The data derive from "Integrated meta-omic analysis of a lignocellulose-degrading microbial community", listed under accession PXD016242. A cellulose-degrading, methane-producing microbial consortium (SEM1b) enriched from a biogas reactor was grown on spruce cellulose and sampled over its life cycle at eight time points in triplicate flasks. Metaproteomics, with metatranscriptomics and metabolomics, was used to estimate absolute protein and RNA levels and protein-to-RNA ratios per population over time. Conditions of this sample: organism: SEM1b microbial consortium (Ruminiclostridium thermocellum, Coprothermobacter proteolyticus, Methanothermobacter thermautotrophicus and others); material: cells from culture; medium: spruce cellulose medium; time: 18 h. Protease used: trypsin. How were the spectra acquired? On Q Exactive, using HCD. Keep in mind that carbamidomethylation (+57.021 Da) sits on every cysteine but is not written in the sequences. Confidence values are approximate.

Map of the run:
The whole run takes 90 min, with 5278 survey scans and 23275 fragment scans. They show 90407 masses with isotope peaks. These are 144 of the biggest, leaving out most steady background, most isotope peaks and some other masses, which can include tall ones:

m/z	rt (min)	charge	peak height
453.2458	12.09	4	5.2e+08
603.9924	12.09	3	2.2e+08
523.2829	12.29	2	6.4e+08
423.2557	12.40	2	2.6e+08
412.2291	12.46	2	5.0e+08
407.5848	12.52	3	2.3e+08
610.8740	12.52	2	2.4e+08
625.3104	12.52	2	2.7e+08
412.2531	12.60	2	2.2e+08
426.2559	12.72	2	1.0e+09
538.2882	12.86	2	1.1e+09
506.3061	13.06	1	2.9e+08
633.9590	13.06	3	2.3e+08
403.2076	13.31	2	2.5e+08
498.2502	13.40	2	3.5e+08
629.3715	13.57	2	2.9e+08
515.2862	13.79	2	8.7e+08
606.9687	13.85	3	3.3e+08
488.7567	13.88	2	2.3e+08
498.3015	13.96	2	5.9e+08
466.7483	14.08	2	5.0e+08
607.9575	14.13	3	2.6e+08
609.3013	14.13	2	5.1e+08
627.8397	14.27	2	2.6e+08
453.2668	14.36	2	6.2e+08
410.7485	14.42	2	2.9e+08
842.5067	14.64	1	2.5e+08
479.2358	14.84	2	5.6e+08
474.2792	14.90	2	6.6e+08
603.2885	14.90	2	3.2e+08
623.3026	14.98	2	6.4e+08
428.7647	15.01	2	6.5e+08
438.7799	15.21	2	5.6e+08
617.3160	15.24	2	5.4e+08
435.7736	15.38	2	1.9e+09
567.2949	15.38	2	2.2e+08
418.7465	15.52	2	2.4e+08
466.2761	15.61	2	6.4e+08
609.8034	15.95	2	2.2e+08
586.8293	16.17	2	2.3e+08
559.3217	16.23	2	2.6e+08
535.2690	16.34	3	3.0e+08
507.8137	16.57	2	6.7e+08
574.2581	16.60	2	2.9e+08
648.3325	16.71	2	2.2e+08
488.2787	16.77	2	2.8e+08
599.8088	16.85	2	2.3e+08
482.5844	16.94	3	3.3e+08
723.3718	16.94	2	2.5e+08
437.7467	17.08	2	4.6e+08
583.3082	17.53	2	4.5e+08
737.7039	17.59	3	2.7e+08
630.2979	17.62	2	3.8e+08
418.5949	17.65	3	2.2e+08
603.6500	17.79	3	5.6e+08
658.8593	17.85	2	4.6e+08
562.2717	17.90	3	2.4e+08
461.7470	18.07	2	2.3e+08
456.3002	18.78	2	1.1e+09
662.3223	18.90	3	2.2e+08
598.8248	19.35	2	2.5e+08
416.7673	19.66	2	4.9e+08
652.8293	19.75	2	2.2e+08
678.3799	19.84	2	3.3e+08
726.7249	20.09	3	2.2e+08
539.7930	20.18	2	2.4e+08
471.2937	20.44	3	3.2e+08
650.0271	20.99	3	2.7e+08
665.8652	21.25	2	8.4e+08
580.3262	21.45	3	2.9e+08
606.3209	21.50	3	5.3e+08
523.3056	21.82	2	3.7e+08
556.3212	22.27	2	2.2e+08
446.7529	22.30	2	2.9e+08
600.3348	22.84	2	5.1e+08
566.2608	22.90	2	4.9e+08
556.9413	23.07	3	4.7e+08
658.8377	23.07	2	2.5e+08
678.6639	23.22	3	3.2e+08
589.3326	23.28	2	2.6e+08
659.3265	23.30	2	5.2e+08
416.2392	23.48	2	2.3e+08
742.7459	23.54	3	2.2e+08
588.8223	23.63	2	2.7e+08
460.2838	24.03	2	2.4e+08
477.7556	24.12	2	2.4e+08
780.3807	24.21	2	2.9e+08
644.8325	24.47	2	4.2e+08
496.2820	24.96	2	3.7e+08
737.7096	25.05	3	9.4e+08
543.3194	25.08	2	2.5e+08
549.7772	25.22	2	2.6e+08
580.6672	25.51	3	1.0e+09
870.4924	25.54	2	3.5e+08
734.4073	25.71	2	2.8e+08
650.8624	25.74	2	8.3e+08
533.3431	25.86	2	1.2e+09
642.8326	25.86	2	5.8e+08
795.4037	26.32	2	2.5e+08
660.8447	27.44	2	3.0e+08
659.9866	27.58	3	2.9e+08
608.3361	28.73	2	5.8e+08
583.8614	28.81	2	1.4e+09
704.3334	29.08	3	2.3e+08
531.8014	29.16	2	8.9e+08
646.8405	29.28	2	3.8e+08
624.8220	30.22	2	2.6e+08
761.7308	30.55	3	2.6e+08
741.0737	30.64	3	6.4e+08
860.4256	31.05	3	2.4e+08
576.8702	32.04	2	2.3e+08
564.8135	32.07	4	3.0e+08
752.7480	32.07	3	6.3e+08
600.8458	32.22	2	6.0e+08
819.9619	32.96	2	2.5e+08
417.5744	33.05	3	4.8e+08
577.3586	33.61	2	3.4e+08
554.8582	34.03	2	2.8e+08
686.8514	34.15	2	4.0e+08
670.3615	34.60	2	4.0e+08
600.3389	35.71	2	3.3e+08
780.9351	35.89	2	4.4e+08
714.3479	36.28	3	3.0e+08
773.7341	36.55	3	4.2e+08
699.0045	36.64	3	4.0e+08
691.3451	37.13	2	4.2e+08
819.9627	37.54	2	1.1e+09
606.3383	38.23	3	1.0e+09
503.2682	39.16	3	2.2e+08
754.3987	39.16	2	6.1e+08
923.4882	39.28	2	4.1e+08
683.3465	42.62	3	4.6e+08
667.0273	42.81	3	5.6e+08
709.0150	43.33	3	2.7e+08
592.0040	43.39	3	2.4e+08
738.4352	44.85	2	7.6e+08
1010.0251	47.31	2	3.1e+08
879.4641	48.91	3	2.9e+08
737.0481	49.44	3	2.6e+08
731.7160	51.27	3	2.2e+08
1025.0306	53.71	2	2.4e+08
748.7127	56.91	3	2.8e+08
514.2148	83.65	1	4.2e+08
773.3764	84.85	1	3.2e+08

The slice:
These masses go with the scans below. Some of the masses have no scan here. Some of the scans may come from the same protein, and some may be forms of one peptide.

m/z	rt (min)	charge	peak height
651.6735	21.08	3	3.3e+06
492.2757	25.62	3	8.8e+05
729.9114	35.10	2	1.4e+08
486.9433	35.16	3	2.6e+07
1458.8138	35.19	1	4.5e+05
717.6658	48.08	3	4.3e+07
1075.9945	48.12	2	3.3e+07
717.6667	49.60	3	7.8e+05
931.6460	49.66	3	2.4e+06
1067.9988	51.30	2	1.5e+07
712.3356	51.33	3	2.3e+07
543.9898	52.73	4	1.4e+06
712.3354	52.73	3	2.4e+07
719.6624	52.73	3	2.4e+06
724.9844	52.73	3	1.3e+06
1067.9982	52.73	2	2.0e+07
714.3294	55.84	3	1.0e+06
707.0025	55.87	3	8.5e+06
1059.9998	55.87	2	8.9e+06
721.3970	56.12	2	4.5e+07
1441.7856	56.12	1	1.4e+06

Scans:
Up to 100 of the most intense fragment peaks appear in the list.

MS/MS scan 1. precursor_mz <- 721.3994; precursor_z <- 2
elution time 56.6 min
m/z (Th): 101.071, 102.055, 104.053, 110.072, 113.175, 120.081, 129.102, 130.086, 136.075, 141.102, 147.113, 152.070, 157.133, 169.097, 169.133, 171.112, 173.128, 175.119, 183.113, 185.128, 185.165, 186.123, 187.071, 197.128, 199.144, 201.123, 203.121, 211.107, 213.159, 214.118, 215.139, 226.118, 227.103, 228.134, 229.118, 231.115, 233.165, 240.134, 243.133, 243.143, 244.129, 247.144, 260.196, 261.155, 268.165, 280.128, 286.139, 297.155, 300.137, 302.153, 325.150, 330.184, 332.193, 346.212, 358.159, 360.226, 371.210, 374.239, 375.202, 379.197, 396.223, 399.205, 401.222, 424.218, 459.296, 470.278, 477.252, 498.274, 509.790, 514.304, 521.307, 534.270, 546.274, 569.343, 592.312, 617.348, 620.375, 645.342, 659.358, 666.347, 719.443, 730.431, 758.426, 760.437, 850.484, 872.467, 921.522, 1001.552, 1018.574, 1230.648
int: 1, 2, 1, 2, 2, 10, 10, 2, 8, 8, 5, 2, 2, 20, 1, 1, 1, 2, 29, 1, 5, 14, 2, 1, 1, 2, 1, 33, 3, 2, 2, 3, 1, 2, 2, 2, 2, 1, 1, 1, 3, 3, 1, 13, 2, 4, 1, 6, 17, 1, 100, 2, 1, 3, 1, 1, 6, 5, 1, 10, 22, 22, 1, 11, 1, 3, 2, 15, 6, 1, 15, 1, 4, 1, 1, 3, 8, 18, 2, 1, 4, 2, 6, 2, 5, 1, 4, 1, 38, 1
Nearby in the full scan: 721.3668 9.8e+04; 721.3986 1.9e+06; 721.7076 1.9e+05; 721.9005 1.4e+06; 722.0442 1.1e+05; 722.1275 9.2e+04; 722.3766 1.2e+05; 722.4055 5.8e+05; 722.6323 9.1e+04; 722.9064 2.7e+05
Annotated peaks:
101.071: imm. Q
104.053: imm. M
120.081: imm. F
129.102: y1-H2O
130.086: y1-NH3
141.102: internal-PA-CO
147.113: y1
169.097: internal-PA
169.133: internal-VP-CO
183.113: a2
186.123: internal-VN-CO
197.128: internal-VP
199.144: internal-VV
203.121: internal-MV-CO
211.107: b2
214.118: internal-VN
228.134: internal-IN
231.115: internal-MV
243.143: y2-H2O
244.129: y2-NH3
247.144: internal-VF
261.155: y2
268.165: internal-VPA
297.155: a3
300.137: internal-PAM
302.153: internal-AMV
325.150: b3
330.184: internal-MVV
346.212: internal-VVF
360.226: y6²⁺
374.239: y3
375.202: internal-FIN
396.223: a4
399.205: internal-VPAM
401.222: internal-AMVV
424.218: b4
459.296: internal-VVFI
477.252: internal-MVVF
498.274: internal-PAMVV
509.790: y9²⁺
521.307: y4
592.312: b6
620.375: y5
645.342: internal-PAMVVF
719.443: y6
850.484: y7
921.522: y8
1001.552: y9-NH3
1018.574: y9
Leading candidate: [Gln->pyro-Glu]-QVNVPAMVVFINK (0.99)
Protein: Elongation factor Tu (tuf, B5Y989, Coprothermobacter proteolyticus)

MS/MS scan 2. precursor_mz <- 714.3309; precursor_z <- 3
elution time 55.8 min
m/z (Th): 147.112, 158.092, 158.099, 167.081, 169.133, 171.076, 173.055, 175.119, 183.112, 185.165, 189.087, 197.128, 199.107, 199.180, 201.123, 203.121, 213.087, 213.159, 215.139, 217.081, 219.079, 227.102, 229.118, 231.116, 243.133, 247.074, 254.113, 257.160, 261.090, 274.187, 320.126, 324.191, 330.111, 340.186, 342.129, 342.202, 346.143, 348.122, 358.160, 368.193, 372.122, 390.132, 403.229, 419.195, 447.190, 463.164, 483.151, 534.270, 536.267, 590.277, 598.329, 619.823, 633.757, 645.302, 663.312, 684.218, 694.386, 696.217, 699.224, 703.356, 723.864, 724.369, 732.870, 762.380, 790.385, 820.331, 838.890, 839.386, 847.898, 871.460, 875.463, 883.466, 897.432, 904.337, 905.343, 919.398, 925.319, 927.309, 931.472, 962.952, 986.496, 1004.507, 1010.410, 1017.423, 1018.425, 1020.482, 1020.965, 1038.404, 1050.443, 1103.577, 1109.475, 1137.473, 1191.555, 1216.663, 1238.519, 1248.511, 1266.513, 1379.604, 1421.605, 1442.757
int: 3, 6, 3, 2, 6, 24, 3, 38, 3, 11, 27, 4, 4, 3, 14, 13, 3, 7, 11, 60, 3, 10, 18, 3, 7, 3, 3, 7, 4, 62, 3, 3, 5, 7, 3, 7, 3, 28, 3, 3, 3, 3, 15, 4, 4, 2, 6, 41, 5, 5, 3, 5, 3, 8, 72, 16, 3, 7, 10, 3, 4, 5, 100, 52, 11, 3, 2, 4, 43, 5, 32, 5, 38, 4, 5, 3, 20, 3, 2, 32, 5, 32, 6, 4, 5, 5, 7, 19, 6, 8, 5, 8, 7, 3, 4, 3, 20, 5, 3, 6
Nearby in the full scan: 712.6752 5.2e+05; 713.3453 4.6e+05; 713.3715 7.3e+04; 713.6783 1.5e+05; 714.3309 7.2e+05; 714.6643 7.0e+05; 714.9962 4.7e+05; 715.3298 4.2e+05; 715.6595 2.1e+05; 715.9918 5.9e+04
Annotated peaks:
158.092: y1-NH3
175.119: y1
185.165: internal-LV-CO
189.087: a2
201.123: internal-VE-CO
203.121: internal-MV-CO
213.087: internal-DP
213.159: internal-LV
215.139: internal-EL-CO
217.081: b2
219.079: internal-DM-CO
229.118: internal-VE
231.116: internal-MV
243.133: internal-EL
247.074: internal-DM
257.160: y2-NH3
261.090: internal-EM
274.187: y2
320.126: a3
324.191: internal-LVE-H2O
330.111: b3-H2O
342.202: internal-LVE
346.143: internal-DMV
348.122: b3
372.122: internal-EME-H2O
390.132: internal-EME
403.229: y3
419.195: a4
447.190: b4
534.270: y4
590.277: internal-PE[Cation:Na]LVE
645.302: y5-H2O
663.312: y5
723.864: y12-H2O²⁺
724.369: y12-H2O²⁺ 13C
732.870: y12²⁺
762.380: y6
790.385: y13²⁺
838.890: y14-H2O²⁺
839.386: y14-NH3²⁺
847.898: y14²⁺
875.463: y7
897.432: y15²⁺
925.319: b8
962.952: y16²⁺
986.496: y8-H2O
1004.507: y8
1010.410: a9
1038.404: b9
1103.577: y9
1109.475: a10
1137.473: b10
1216.663: y10
1238.519: a11
1248.511: b11-H2O
1266.513: b11
1379.604: b12
Leading candidate: TDMVDDPELVELVEMEVR and a sodium ion in place of a proton (+21.982 Da), position not fixed by the fragments (0.90)
Protein: Elongation factor Tu (tuf, B5Y989, Coprothermobacter proteolyticus)

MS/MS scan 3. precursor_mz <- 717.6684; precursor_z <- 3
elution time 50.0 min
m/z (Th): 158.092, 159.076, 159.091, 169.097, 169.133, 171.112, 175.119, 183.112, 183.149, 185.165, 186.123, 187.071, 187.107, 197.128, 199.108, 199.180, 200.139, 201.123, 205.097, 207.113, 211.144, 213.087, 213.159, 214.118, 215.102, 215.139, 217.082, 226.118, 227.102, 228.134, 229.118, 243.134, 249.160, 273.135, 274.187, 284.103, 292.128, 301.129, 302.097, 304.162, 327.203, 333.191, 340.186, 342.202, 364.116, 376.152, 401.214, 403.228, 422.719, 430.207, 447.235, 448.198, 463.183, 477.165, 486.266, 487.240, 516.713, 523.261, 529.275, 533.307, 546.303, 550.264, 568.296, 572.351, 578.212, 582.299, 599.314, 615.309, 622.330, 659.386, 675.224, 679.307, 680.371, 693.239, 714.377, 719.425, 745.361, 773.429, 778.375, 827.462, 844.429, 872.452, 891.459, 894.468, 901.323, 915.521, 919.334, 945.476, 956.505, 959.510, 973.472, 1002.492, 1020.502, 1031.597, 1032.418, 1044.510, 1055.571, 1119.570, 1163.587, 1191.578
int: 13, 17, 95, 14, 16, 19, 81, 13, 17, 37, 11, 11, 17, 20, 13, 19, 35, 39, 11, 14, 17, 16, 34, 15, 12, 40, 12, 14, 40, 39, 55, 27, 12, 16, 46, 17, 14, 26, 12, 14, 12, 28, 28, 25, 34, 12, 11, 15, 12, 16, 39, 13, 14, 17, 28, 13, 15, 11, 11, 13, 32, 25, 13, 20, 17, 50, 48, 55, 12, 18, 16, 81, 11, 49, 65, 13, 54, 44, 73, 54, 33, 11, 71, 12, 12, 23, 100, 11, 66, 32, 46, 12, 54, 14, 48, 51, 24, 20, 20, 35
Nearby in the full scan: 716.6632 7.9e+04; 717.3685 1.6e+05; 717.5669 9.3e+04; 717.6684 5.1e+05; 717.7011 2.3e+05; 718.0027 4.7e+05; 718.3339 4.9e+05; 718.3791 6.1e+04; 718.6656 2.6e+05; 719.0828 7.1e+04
Compared with scan 2, the neutral mass is about 10.01 Da heavier. The peaks in common include scan 2's b2, y1, y2 and y3.
Annotated peaks:
158.092: y1-NH3
175.119: y1
217.082: b2
274.187: y2
340.186: internal-PEL
342.202: internal-ELV
364.116: b3
376.152: internal-VEM[Oxidation]
403.228: y3
463.183: b4
477.165: internal-DM[Oxidation]VD
486.266: y4-CH4SO
550.264: y4
568.296: internal-PELVE
578.212: b5
615.309: y5-CH4SO
675.224: b6-H2O
679.307: y5
693.239: b6
714.377: y6-CH4SO
778.375: y6
827.462: y7-CH4SO
891.459: y7
901.323: b8-H2O
919.334: b8
956.505: y8-CH4SO
1002.492: y8-H2O
1020.502: y8
1032.418: b9
1055.571: y9-CH4SO
1119.570: y9
Leading candidate: TDM[Oxidation]VDDPELVELVEM[Oxidation]EVR (0.99)
Protein: Elongation factor Tu (tuf, B5Y989, Coprothermobacter proteolyticus)

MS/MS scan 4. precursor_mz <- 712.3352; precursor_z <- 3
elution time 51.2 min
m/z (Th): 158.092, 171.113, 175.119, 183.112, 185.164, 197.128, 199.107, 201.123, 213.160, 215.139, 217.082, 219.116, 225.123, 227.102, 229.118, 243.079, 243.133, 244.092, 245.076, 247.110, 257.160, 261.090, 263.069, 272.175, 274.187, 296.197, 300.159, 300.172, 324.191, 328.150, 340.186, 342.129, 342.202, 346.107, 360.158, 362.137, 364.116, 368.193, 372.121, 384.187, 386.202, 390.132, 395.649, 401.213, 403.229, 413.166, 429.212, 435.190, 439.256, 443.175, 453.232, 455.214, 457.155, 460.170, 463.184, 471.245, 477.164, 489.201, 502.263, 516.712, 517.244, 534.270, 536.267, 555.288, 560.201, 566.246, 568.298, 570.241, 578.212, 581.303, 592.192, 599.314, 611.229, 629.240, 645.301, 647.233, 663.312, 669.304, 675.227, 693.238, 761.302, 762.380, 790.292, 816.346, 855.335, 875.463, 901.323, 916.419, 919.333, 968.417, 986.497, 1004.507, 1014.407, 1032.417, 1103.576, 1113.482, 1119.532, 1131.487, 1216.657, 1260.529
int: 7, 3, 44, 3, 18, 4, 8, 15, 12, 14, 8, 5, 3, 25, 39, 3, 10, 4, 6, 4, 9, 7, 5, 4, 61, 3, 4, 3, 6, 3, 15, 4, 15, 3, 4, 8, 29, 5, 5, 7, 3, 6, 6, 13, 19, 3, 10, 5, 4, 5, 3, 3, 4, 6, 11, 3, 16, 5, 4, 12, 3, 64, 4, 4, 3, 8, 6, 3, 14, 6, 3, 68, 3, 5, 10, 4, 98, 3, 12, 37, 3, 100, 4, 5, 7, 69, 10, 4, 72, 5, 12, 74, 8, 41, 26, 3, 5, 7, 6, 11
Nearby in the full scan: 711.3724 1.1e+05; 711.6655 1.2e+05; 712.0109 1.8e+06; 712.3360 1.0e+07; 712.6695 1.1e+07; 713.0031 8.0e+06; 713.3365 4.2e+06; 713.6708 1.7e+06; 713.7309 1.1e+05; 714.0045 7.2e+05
Against scan 3, this peptide measures about 16.00 Da lighter. Recurring here: that scan's b4, b5, b6, b8, b9, y1, y2 and y3. Shifted by that mass: scan 3's y4 to 534.270, y5 to 663.312, y6 to 762.380, y7 to 875.463, y8 to 1004.507.
Annotated peaks:
158.092: y1-NH3
175.119: y1
185.164: internal-LV-CO
199.107: internal-PE-CO
201.123: internal-VE-CO
213.160: internal-LV
215.139: internal-EL-CO
217.082: b2
219.116: internal-M[Oxidation]V-CO
225.123: internal-EL-H2O
227.102: internal-PE
229.118: internal-VE
243.079: internal-EM-H2O
243.133: internal-EL
247.110: internal-M[Oxidation]V
257.160: y2-NH3
261.090: internal-EM
263.069: internal-DM[Oxidation]
274.187: y2
324.191: internal-ELV-H2O
340.186: internal-PEL
342.129: internal-DPE
342.202: internal-ELV
346.107: b3-H2O
360.158: internal-VEM
362.137: internal-DM[Oxidation]V
364.116: b3
372.121: internal-EME-H2O
386.202: y3-NH3
390.132: internal-EME
403.229: y3
435.190: a4
439.256: internal-PELV
455.214: internal-DPEL
457.155: internal-DDPE
463.184: b4
471.245: internal-ELVE
477.164: internal-DM[Oxidation]VD
489.201: internal-VEME
517.244: y4-NH3
534.270: y4
560.201: b5-H2O
568.298: internal-PELVE
578.212: b5
629.240: b6-CH4SO
645.301: y5-H2O
663.312: y5
675.227: b6-H2O
693.238: b6
762.380: y6
790.292: b7
855.335: b8-CH4SO
875.463: y7
901.323: b8-H2O
919.333: b8
968.417: b9-CH4SO
986.497: y8-H2O
1004.507: y8
1014.407: b9-H2O
1032.417: b9
1103.576: y9
1113.482: b10-H2O
1131.487: b10
1216.657: y10
1260.529: b11
Leading candidate: TDM[Oxidation]VDDPELVELVEMEVR (0.99)
Protein: Elongation factor Tu (tuf, B5Y989, Coprothermobacter proteolyticus)

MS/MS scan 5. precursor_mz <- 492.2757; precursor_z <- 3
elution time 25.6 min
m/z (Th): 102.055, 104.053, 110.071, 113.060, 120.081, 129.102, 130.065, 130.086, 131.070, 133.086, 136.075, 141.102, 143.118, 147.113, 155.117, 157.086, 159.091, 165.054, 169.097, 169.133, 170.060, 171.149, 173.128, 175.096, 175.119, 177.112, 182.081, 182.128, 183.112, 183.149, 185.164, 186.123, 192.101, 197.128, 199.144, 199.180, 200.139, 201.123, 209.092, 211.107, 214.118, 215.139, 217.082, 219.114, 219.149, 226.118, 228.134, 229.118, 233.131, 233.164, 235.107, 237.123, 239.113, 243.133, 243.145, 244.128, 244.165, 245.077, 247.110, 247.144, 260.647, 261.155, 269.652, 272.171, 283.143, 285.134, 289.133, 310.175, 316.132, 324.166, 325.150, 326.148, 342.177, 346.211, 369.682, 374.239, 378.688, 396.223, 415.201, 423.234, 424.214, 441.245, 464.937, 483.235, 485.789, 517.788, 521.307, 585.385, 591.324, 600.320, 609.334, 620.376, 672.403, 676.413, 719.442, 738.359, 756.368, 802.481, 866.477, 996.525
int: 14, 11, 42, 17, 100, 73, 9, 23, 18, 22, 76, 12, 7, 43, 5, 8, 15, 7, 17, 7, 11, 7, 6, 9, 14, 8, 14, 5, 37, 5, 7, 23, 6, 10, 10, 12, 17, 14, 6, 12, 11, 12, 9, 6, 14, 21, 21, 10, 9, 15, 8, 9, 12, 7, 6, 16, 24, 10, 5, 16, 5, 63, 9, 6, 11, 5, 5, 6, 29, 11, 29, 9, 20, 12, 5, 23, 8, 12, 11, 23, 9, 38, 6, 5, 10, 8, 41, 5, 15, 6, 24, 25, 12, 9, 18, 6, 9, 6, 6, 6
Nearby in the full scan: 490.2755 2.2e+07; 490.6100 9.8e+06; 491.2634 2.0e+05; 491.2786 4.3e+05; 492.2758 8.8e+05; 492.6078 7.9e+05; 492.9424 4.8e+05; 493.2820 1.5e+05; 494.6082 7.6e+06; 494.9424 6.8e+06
Against scan 1, the neutral mass is about 33.02 Da heavier. Recurring here: that scan's y1, y2, y3, y4, y5 and y6.
Annotated peaks:
104.053: imm. M
120.081: imm. F
129.102: y1-H2O
130.086: y1-NH3
147.113: y1
200.139: a2
211.107: b2-NH3
228.134: b2
243.145: y2-H2O
244.128: y2-NH3
261.155: y2
316.132: internal-PAM[Oxidation]
324.166: b3-H2O
325.150: b3-NH3
342.177: b3
346.211: internal-VVF
374.239: y3
415.201: internal-VPAM[Oxidation]
423.234: b4-H2O
424.214: b4-NH3
441.245: b4
485.789: y9-CH4SO²⁺
517.788: y9²⁺
521.307: y4
591.324: b6-H2O
609.334: b6
620.376: y5
719.442: y6
738.359: b7-H2O
756.368: b7
802.481: y7-CH4SO
866.477: y7
Leading candidate: QVNVPAM[Oxidation]VVFINK (0.99)
Protein: Elongation factor Tu (tuf, B5Y989, Coprothermobacter proteolyticus)

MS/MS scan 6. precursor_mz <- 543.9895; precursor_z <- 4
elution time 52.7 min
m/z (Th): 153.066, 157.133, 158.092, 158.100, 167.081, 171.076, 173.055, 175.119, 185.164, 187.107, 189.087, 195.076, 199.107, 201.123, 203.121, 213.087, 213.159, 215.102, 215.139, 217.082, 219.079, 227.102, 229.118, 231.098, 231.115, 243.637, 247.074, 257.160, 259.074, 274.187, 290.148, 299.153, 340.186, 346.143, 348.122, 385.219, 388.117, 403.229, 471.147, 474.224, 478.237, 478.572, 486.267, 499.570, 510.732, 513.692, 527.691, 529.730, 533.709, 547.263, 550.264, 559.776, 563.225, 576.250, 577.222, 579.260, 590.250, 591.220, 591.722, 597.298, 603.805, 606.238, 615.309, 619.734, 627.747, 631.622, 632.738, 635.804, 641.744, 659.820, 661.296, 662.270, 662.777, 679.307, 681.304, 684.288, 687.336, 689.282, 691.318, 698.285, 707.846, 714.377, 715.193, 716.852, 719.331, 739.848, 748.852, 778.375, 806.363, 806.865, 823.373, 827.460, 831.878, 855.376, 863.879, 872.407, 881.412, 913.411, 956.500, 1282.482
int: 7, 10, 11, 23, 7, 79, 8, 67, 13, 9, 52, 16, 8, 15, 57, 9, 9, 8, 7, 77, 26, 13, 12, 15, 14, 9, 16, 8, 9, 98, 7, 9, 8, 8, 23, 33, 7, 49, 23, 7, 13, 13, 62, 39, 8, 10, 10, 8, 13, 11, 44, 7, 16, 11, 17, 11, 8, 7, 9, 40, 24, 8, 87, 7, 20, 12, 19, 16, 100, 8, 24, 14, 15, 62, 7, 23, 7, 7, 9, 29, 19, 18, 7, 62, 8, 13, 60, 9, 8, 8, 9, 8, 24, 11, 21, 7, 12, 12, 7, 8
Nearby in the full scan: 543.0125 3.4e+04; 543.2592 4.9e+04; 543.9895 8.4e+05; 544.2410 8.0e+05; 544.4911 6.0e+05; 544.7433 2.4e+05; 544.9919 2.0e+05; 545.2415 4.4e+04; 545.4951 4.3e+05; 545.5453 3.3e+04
Against scan 3, the neutral mass is about 21.95 Da heavier. The peaks in common include that scan's b2, y1, y2, y3, y4, y5 and y6.
Annotated peaks:
158.092: y1-NH3
175.119: y1
189.087: a2
217.082: b2
257.160: y2-NH3
274.187: y2
340.186: internal-PEL
346.143: internal-DMV
348.122: b3
385.219: y3-H2O
403.229: y3
486.267: y4-CH4SO
529.730: y8²⁺
547.263: y9-CH4SO²⁺
550.264: y4
579.260: y9²⁺
603.805: y10-CH4SO²⁺
615.309: y5-CH4SO
635.804: y10²⁺
661.296: y5-H2O
679.307: y5
691.318: y11-H2O²⁺
714.377: y6-CH4SO
716.852: y12-CH4SO²⁺
719.331: internal-PELVE[Cation:Ca]L
739.848: y12-H2O²⁺
748.852: y12²⁺
778.375: y6
806.363: y13²⁺
806.865: y13²⁺ 13C
827.460: y7-CH4SO
831.878: y14-CH4SO²⁺
863.879: y14²⁺
881.412: y15-CH4SO²⁺
913.411: y15²⁺
1282.482: b11
Leading candidate: TDMVDDPELVELVEM[Oxidation]EVR + a calcium ion in place of two protons (+37.947 Da) (site open) (0.90)
Protein: Elongation factor Tu (tuf, B5Y989, Coprothermobacter proteolyticus)

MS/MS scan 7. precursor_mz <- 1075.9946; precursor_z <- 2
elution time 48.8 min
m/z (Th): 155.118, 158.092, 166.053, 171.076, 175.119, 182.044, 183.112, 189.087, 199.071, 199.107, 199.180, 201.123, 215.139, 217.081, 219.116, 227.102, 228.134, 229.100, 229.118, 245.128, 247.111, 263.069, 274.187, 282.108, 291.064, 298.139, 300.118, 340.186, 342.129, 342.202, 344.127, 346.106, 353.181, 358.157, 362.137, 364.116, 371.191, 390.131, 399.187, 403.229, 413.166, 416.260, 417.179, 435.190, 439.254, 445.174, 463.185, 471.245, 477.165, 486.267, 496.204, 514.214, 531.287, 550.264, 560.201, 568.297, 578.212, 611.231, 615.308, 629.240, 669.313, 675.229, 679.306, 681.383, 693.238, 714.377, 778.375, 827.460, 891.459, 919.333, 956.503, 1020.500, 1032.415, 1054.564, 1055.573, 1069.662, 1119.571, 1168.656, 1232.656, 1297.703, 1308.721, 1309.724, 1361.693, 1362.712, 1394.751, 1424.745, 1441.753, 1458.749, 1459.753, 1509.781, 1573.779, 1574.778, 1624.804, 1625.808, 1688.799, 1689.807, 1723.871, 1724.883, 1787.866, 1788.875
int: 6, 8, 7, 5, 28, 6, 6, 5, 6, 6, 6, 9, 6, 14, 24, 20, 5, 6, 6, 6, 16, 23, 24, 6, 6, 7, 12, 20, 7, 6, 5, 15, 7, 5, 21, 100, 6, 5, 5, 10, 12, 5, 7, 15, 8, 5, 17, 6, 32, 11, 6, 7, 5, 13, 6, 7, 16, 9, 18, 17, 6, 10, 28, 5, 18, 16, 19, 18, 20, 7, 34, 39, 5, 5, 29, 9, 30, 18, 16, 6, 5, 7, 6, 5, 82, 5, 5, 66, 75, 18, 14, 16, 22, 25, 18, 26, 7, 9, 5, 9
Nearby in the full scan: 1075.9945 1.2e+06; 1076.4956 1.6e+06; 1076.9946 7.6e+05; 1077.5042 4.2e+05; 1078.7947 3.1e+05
The same neutral mass as scan 3, in a different charge state. The peaks in common include that scan's y2, y3, y4, y5, y6, y7, y8 and y9.
Annotated peaks:
158.092: y1-NH3
175.119: y1
189.087: a2
199.071: b2-H2O
217.081: b2
274.187: y2
300.118: b3-CH4SO
340.186: internal-PEL
342.129: internal-DPE
342.202: internal-ELV
346.106: b3-H2O
362.137: internal-DM[Oxidation]V
364.116: b3
399.187: b4-CH4SO
403.229: y3
435.190: a4
439.254: internal-PELV
445.174: b4-H2O
463.185: b4
471.245: internal-ELVE
477.165: internal-DM[Oxidation]VD
486.267: y4-CH4SO
514.214: b5-CH4SO
550.264: y4
560.201: b5-H2O
568.297: internal-PELVE
578.212: b5
615.308: y5-CH4SO
629.240: b6-CH4SO
675.229: b6-H2O
679.306: y5
681.383: internal-PELVEL
693.238: b6
714.377: y6-CH4SO
778.375: y6
827.460: y7-CH4SO
891.459: y7
919.333: b8
956.503: y8-CH4SO
1020.500: y8
1032.415: b9
1055.573: y9-CH4SO
1119.571: y9
1168.656: y10-CH4SO
1232.656: y10
1297.703: y11-CH4SO
1361.693: y11
1394.751: y12-CH4SO
1458.749: y12
1459.753: y12 13C
1509.781: y13-CH4SO
1573.779: y13
1574.778: y13 13C
1624.804: y14-CH4SO
1625.808: y14-CH4SO 13C
1688.799: y14
1689.807: y14 13C
1723.871: y15-CH4SO
1724.883: y15-CH4SO 13C
1787.866: y15
1788.875: y15 13C
Leading candidate: TDM[Oxidation]VDDPELVELVEM[Oxidation]EVR (0.99)
Protein: Elongation factor Tu (tuf, B5Y989, Coprothermobacter proteolyticus)

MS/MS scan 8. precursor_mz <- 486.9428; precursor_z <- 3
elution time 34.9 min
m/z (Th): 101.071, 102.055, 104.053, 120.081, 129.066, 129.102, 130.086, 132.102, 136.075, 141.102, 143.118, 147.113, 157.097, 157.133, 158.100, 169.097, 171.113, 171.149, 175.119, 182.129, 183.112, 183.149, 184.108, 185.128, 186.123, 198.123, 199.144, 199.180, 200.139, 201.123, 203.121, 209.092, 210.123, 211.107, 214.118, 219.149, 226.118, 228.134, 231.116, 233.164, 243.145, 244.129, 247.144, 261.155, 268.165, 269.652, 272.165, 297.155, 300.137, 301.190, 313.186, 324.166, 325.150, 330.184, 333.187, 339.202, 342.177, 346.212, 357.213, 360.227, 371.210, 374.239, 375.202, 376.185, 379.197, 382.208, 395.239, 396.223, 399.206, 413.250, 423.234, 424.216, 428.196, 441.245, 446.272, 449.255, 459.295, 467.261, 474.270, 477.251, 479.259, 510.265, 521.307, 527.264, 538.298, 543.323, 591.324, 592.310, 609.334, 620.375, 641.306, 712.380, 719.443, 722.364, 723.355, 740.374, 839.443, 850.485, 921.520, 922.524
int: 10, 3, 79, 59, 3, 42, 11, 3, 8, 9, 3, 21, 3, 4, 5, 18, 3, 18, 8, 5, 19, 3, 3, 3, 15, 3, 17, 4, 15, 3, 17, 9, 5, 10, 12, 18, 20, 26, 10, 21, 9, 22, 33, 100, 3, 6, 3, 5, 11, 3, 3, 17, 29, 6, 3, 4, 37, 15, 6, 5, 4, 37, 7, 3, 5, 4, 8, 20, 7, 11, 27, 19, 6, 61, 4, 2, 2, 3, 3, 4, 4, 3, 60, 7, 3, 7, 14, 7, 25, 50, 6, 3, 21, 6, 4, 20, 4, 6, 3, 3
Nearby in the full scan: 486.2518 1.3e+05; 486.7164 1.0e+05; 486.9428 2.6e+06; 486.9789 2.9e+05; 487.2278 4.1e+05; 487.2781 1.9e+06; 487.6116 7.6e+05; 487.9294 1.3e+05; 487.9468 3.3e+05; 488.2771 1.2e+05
Compared with scan 5, this peptide measures about 16.00 Da lighter. Recurring here: that scan's b4, b6, y1, y2, y3, y4, y5 and y6. Moved by the same mass: scan 5's b7 to 740.374, y7 to 850.485.
Annotated peaks:
101.071: a1
104.053: imm. M
120.081: imm. F
129.102: y1-H2O
130.086: y1-NH3
141.102: internal-PA-CO
147.113: y1
169.097: internal-PA
171.149: internal-VV-CO
186.123: internal-VN-CO
199.144: internal-VV
200.139: a2
203.121: internal-MV-CO
210.123: b2-H2O
211.107: b2-NH3
214.118: internal-VN
219.149: internal-VF-CO
228.134: b2
231.116: internal-MV
243.145: y2-H2O
244.129: y2-NH3
247.144: internal-VF
261.155: y2
268.165: internal-VPA
300.137: internal-PAM
313.186: internal-VNV
324.166: b3-H2O
325.150: b3-NH3
330.184: internal-MVV
342.177: b3
346.212: internal-VVF
357.213: y3-NH3
360.227: y6²⁺
374.239: y3
375.202: internal-FIN
382.208: internal-NVPA
399.206: internal-VPAM
413.250: a4
423.234: b4-H2O
424.216: b4-NH3
441.245: b4
459.295: internal-VVFI
474.270: internal-VFIN
477.251: internal-MVVF
521.307: y4
538.298: b5
591.324: b6-H2O
592.310: b6-NH3
609.334: b6
620.375: y5
712.380: a7
719.443: y6
722.364: b7-H2O
723.355: b7-NH3
740.374: b7
839.443: b8
850.485: y7
921.520: y8
922.524: y8 13C
Leading candidate: QVNVPAMVVFINK (0.99)
Protein: Elongation factor Tu (tuf, B5Y989, Coprothermobacter proteolyticus)

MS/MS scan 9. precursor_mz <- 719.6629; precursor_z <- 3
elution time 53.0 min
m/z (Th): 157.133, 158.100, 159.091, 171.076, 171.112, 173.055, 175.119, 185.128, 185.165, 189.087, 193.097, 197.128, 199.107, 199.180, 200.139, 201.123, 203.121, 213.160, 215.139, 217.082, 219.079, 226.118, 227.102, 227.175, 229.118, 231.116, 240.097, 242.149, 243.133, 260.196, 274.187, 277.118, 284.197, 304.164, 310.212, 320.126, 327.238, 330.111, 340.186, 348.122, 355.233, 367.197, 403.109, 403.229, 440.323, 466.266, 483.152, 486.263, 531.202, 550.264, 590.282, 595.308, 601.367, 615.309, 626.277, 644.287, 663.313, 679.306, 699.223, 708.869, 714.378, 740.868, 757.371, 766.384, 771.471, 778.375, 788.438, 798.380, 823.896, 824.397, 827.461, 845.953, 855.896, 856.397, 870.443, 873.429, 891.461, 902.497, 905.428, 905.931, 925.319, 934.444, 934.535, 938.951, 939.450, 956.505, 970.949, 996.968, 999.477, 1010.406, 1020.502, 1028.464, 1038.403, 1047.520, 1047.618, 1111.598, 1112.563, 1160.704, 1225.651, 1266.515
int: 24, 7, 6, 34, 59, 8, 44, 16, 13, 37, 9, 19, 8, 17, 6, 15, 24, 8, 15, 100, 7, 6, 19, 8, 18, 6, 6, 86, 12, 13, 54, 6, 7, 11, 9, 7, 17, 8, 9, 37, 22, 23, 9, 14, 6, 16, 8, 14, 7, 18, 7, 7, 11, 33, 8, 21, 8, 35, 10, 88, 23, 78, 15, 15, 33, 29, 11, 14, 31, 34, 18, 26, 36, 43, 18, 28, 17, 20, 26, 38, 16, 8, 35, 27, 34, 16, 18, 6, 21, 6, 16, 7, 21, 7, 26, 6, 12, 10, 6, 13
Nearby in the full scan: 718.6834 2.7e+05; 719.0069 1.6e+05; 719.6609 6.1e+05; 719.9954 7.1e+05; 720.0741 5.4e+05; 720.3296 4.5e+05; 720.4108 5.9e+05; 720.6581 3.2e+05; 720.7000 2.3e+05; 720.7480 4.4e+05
Compared with scan 3, this peptide measures about 5.98 Da heavier. The peaks in common include that scan's y1, y2, y3, y4, y5, y6, y7 and y8. Shifted by that mass: that scan's b8 to 925.319, b9 to 1038.403.
Annotated peaks:
175.119: y1
189.087: a2
217.082: b2
274.187: y2
320.126: a3
330.111: b3-H2O
348.122: b3
403.229: y3
486.263: y4-CH4SO
550.264: y4
590.282: internal-PE[Cation:Na]LVE
615.309: y5-CH4SO
679.306: y5
708.869: y12-CH4SO²⁺
714.378: y6-CH4SO
740.868: y12²⁺
766.384: y13-CH4SO²⁺
778.375: y6
798.380: y13²⁺
823.896: y14-CH4SO²⁺
824.397: y14-CH4SO²⁺ 13C
827.461: y7-CH4SO
855.896: y14²⁺
856.397: y14²⁺ 13C
873.429: y15-CH4SO²⁺
891.461: y7
905.428: y15²⁺
905.931: y15²⁺ 13C
925.319: b8
938.951: y16-CH4SO²⁺
939.450: y16-CH4SO²⁺ 13C
956.505: y8-CH4SO
970.949: y16²⁺
1010.406: a9
1020.502: y8
1028.464: y17²⁺
1038.403: b9
1266.515: b11
Leading candidate: TDMVDDPELVELVEM[Oxidation]EVR + a sodium ion in place of a proton (+21.982 Da) (site open) (0.90)
Protein: Elongation factor Tu (tuf, B5Y989, Coprothermobacter proteolyticus)

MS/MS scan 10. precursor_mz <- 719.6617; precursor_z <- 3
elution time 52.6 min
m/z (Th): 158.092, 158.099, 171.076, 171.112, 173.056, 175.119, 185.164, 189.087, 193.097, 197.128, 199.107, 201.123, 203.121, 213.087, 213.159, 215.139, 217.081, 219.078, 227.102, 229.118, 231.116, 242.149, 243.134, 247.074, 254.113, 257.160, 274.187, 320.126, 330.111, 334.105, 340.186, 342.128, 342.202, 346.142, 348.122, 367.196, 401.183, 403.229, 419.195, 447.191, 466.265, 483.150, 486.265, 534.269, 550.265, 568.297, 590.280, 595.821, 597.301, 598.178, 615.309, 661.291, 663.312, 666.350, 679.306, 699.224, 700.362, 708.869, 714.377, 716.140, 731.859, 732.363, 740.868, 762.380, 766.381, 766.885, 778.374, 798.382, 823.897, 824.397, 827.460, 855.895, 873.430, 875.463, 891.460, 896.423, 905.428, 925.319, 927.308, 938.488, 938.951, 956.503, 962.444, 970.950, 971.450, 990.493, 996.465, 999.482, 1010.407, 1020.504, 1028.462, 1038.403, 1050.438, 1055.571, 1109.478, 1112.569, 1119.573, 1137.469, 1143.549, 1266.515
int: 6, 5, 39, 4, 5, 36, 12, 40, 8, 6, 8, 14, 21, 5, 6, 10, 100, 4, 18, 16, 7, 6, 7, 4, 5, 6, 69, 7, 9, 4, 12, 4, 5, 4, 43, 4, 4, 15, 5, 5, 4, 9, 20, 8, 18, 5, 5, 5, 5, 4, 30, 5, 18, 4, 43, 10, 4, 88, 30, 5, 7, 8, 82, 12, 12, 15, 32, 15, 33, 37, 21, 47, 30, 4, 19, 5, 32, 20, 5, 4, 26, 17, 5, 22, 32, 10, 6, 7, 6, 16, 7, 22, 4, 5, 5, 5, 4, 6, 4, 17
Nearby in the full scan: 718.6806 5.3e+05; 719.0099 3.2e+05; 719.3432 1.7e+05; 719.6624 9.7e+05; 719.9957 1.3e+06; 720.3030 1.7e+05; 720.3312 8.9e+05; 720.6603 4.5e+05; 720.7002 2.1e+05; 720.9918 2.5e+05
The same precursor as scan 9 and at about the same time. The peaks in common include scan 9's y7, y8, y12²⁺, y13²⁺, y14²⁺, y15²⁺, y16²⁺ and y17²⁺.
Annotated peaks:
158.092: y1-NH3
175.119: y1
185.164: internal-LV-CO
189.087: a2
201.123: internal-VE-CO
203.121: internal-MV-CO
213.087: internal-DP
213.159: internal-LV
215.139: internal-EL-CO
217.081: b2
219.078: internal-DM-CO
229.118: internal-VE
231.116: internal-MV
243.134: internal-EL
247.074: internal-DM
257.160: y2-NH3
274.187: y2
320.126: a3
330.111: b3-H2O
342.202: internal-LVE
346.142: internal-DMV
348.122: b3
403.229: y3
419.195: a4
447.191: b4
486.265: y4-CH4SO
550.265: y4
590.280: internal-PE[Cation:Na]LVE
615.309: y5-CH4SO
661.291: y5-H2O
679.306: y5
708.869: y12-CH4SO²⁺
714.377: y6-CH4SO
731.859: y12-H2O²⁺
732.363: y12-H2O²⁺ 13C
740.868: y12²⁺
766.381: y13-CH4SO²⁺
766.885: y13-CH4SO²⁺ 13C
778.374: y6
798.382: y13²⁺
823.897: y14-CH4SO²⁺
824.397: y14-CH4SO²⁺ 13C
827.460: y7-CH4SO
855.895: y14²⁺
873.430: y15-CH4SO²⁺
891.460: y7
896.423: y15-H2O²⁺
905.428: y15²⁺
925.319: b8
938.951: y16-CH4SO²⁺
956.503: y8-CH4SO
962.444: y16-NH3²⁺
970.950: y16²⁺
971.450: y16²⁺ 13C
996.465: y17-CH4SO²⁺
1010.407: a9
1020.504: y8
1028.462: y17²⁺
1038.403: b9
1055.571: y9-CH4SO
1109.478: a10
1119.573: y9
1137.469: b10
1266.515: b11
Leading candidate: TDMVDDPELVELVEM[Oxidation]EVR with a sodium ion in place of a proton (+21.982 Da) (unlocalised) (0.90)
Protein: Elongation factor Tu (tuf, B5Y989, Coprothermobacter proteolyticus)

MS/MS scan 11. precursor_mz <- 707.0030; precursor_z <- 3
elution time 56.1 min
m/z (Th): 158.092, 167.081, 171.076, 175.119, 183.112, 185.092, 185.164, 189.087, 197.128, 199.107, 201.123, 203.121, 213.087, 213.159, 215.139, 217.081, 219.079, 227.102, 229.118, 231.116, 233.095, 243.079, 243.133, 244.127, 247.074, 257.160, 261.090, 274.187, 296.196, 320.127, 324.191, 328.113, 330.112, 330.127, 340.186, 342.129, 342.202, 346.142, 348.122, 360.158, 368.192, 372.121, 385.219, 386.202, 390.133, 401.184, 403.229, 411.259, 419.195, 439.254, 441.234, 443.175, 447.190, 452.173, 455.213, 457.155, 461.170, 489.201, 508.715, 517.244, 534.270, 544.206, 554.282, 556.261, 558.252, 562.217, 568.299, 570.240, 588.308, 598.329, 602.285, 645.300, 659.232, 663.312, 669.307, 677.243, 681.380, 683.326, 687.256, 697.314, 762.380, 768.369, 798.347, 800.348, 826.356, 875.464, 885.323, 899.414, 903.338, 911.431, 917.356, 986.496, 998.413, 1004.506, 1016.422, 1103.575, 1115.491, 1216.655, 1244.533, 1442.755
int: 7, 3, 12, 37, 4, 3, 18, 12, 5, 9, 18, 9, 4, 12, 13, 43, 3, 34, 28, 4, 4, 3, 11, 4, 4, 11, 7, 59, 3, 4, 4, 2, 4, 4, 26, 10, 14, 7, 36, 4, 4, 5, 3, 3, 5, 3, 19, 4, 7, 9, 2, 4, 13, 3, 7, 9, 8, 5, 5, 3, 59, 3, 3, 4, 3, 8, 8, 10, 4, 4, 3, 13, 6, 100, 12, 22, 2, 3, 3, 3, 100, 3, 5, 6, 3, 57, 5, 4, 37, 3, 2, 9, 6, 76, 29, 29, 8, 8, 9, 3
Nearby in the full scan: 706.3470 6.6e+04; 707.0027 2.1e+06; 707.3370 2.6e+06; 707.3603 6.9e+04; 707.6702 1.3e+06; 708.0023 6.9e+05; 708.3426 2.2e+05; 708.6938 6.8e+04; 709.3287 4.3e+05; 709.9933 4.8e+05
Compared with scan 4, this peptide measures about 16.00 Da lighter. Recurring here: scan 4's y3, y4, y5, y6, y7, y8, y9 and y10. Shifted by that mass: that scan's b3 to 348.122, b4 to 447.190, b5 to 562.217, b6 to 677.243, b8 to 903.338.
Annotated peaks:
158.092: y1-NH3
175.119: y1
185.092: internal-DP-CO
185.164: internal-LV-CO
189.087: a2
199.107: internal-PE-CO
201.123: internal-VE-CO
203.121: internal-MV-CO
213.087: internal-DP
213.159: internal-LV
215.139: internal-EL-CO
217.081: b2
219.079: internal-DM-CO
227.102: internal-PE
229.118: internal-VE
231.116: internal-MV
233.095: internal-EM-CO
243.079: internal-EM-H2O
243.133: internal-EL
247.074: internal-DM
257.160: y2-NH3
261.090: internal-EM
274.187: y2
320.127: a3
324.191: internal-ELV-H2O
328.113: internal-DDP
330.112: b3-H2O
330.127: internal-VDD
340.186: internal-PEL
342.129: internal-DPE
342.202: internal-ELV
346.142: internal-DMV
348.122: b3
360.158: internal-VEM
372.121: internal-EME-H2O
385.219: y3-H2O
386.202: y3-NH3
390.133: internal-EME
403.229: y3
419.195: a4
439.254: internal-PELV
447.190: b4
455.213: internal-DPEL
457.155: internal-DDPE
461.170: internal-DMVD
489.201: internal-VEME
517.244: y4-NH3
534.270: y4
544.206: b5-H2O
562.217: b5
568.299: internal-PELVE
645.300: y5-H2O
659.232: b6-H2O
663.312: y5
677.243: b6
681.380: internal-PELVEL
762.380: y6
875.464: y7
885.323: b8-H2O
903.338: b8
986.496: y8-H2O
998.413: b9-H2O
1004.506: y8
1016.422: b9
1103.575: y9
1115.491: b10
1216.655: y10
1244.533: b11
1442.755: y12
Leading candidate: TDMVDDPELVELVEMEVR (0.99)
Protein: Elongation factor Tu (tuf, B5Y989, Coprothermobacter proteolyticus)

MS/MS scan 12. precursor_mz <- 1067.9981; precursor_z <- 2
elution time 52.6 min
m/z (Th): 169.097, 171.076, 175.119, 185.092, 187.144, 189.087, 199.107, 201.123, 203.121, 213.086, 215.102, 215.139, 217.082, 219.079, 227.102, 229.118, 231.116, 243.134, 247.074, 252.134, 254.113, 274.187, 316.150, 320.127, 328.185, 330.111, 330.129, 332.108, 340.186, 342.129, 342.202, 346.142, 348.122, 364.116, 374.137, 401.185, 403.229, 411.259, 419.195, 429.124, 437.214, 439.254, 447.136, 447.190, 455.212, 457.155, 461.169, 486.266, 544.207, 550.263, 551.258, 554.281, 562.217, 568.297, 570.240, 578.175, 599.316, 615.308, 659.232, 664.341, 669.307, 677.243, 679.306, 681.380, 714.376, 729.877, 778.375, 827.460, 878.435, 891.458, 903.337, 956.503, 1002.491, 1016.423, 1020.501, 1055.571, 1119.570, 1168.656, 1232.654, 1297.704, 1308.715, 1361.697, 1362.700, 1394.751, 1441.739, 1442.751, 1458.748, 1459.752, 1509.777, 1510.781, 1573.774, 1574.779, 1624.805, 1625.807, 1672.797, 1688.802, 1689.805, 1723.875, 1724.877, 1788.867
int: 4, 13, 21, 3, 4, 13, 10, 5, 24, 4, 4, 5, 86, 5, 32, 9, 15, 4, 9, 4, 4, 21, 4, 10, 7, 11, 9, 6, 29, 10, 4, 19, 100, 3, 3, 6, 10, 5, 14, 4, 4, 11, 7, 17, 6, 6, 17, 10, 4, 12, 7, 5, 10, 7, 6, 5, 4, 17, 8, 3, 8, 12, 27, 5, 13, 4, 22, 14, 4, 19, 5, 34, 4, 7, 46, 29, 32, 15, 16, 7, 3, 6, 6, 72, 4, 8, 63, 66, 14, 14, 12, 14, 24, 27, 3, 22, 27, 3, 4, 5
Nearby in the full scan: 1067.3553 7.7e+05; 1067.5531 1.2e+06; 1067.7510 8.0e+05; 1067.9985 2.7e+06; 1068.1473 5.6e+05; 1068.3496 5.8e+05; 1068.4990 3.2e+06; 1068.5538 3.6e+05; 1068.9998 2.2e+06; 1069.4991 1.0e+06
The same neutral mass as scan 4, in a different charge state. A modification may sit on another residue here, which would move the fragments between the two sites. Recurring here: scan 4's b2, y1, y2 and y3.
Annotated peaks:
175.119: y1
185.092: internal-DP-CO
189.087: a2
199.107: internal-PE-CO
201.123: internal-VE-CO
203.121: internal-MV-CO
213.086: internal-DP
215.102: internal-VD
215.139: internal-EL-CO
217.082: b2
219.079: internal-DM-CO
227.102: internal-PE
229.118: internal-VE
231.116: internal-MV
243.134: internal-EL
247.074: internal-DM
274.187: y2
320.127: a3
330.111: b3-H2O
330.129: internal-VDD
340.186: internal-PEL
342.129: internal-DPE
342.202: internal-ELV
346.142: internal-DMV
348.122: b3
403.229: y3
419.195: a4
439.254: internal-PELV
447.190: b4
455.212: internal-DPEL
457.155: internal-DDPE
461.169: internal-DMVD
486.266: y4-CH4SO
544.207: b5-H2O
550.263: y4
562.217: b5
568.297: internal-PELVE
615.308: y5-CH4SO
659.232: b6-H2O
677.243: b6
679.306: y5
681.380: internal-PELVEL
714.376: y6-CH4SO
729.877: y12²⁺
778.375: y6
827.460: y7-CH4SO
891.458: y7
903.337: b8
956.503: y8-CH4SO
1002.491: y8-H2O
1016.423: b9
1020.501: y8
1055.571: y9-CH4SO
1119.570: y9
1168.656: y10-CH4SO
1232.654: y10
1297.704: y11-CH4SO
1361.697: y11
1362.700: y11 13C
1394.751: y12-CH4SO
1458.748: y12
1459.752: y12 13C
1509.777: y13-CH4SO
1510.781: y13-CH4SO 13C
1573.774: y13
1574.779: y13 13C
1624.805: y14-CH4SO
1625.807: y14-CH4SO 13C
1688.802: y14
1689.805: y14 13C
1723.875: y15-CH4SO
1724.877: y15-CH4SO 13C
Leading candidate: TDMVDDPELVELVEM[Oxidation]EVR (0.99)
Protein: Elongation factor Tu (tuf, B5Y989, Coprothermobacter proteolyticus)

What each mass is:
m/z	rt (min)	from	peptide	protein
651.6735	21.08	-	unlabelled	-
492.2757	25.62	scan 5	QVNVPAM[Oxidation]VVFINK	tuf
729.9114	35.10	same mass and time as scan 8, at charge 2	QVNVPAMVVFINK	tuf
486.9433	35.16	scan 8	QVNVPAMVVFINK	tuf
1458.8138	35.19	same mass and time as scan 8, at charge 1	QVNVPAMVVFINK	tuf
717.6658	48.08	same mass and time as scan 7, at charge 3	TDM[Oxidation]VDDPELVELVEM[Oxidation]EVR	tuf
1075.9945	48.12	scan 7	TDM[Oxidation]VDDPELVELVEM[Oxidation]EVR	tuf
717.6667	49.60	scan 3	TDM[Oxidation]VDDPELVELVEM[Oxidation]EVR	tuf
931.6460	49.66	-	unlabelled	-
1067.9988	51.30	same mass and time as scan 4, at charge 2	TDM[Oxidation]VDDPELVELVEMEVR	tuf
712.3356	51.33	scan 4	TDM[Oxidation]VDDPELVELVEMEVR	tuf
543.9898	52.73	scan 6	TDMVDDPELVELVEM[Oxidation]EVR plus a calcium ion in place of two protons (+37.947 Da), site not determined	tuf
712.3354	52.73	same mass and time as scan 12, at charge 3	TDMVDDPELVELVEM[Oxidation]EVR	tuf
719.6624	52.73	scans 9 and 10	TDMVDDPELVELVEM[Oxidation]EVR + a sodium ion in place of a proton (+21.982 Da) (site open)	tuf
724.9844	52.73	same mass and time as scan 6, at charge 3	TDMVDDPELVELVEM[Oxidation]EVR, carrying a calcium ion in place of two protons (+37.947 Da) at an undetermined site	tuf
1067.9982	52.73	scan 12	TDMVDDPELVELVEM[Oxidation]EVR	tuf
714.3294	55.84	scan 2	TDMVDDPELVELVEMEVR with a sodium ion in place of a proton (+21.982 Da) (unlocalised)	tuf
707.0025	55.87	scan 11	TDMVDDPELVELVEMEVR	tuf
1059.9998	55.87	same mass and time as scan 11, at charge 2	TDMVDDPELVELVEMEVR	tuf
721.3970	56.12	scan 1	[Gln->pyro-Glu]-QVNVPAMVVFINK	tuf
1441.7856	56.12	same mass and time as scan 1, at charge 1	[Gln->pyro-Glu]-QVNVPAMVVFINK	tuf

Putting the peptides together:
- Scans 1, 2, 3, 4, 5, 6, 7, 8, 9, 10, 11 and 12: 2 peptides of Elongation factor Tu (tuf, B5Y989, Coprothermobacter proteolyticus). These scans cover residues 125-155 of its 405 residues.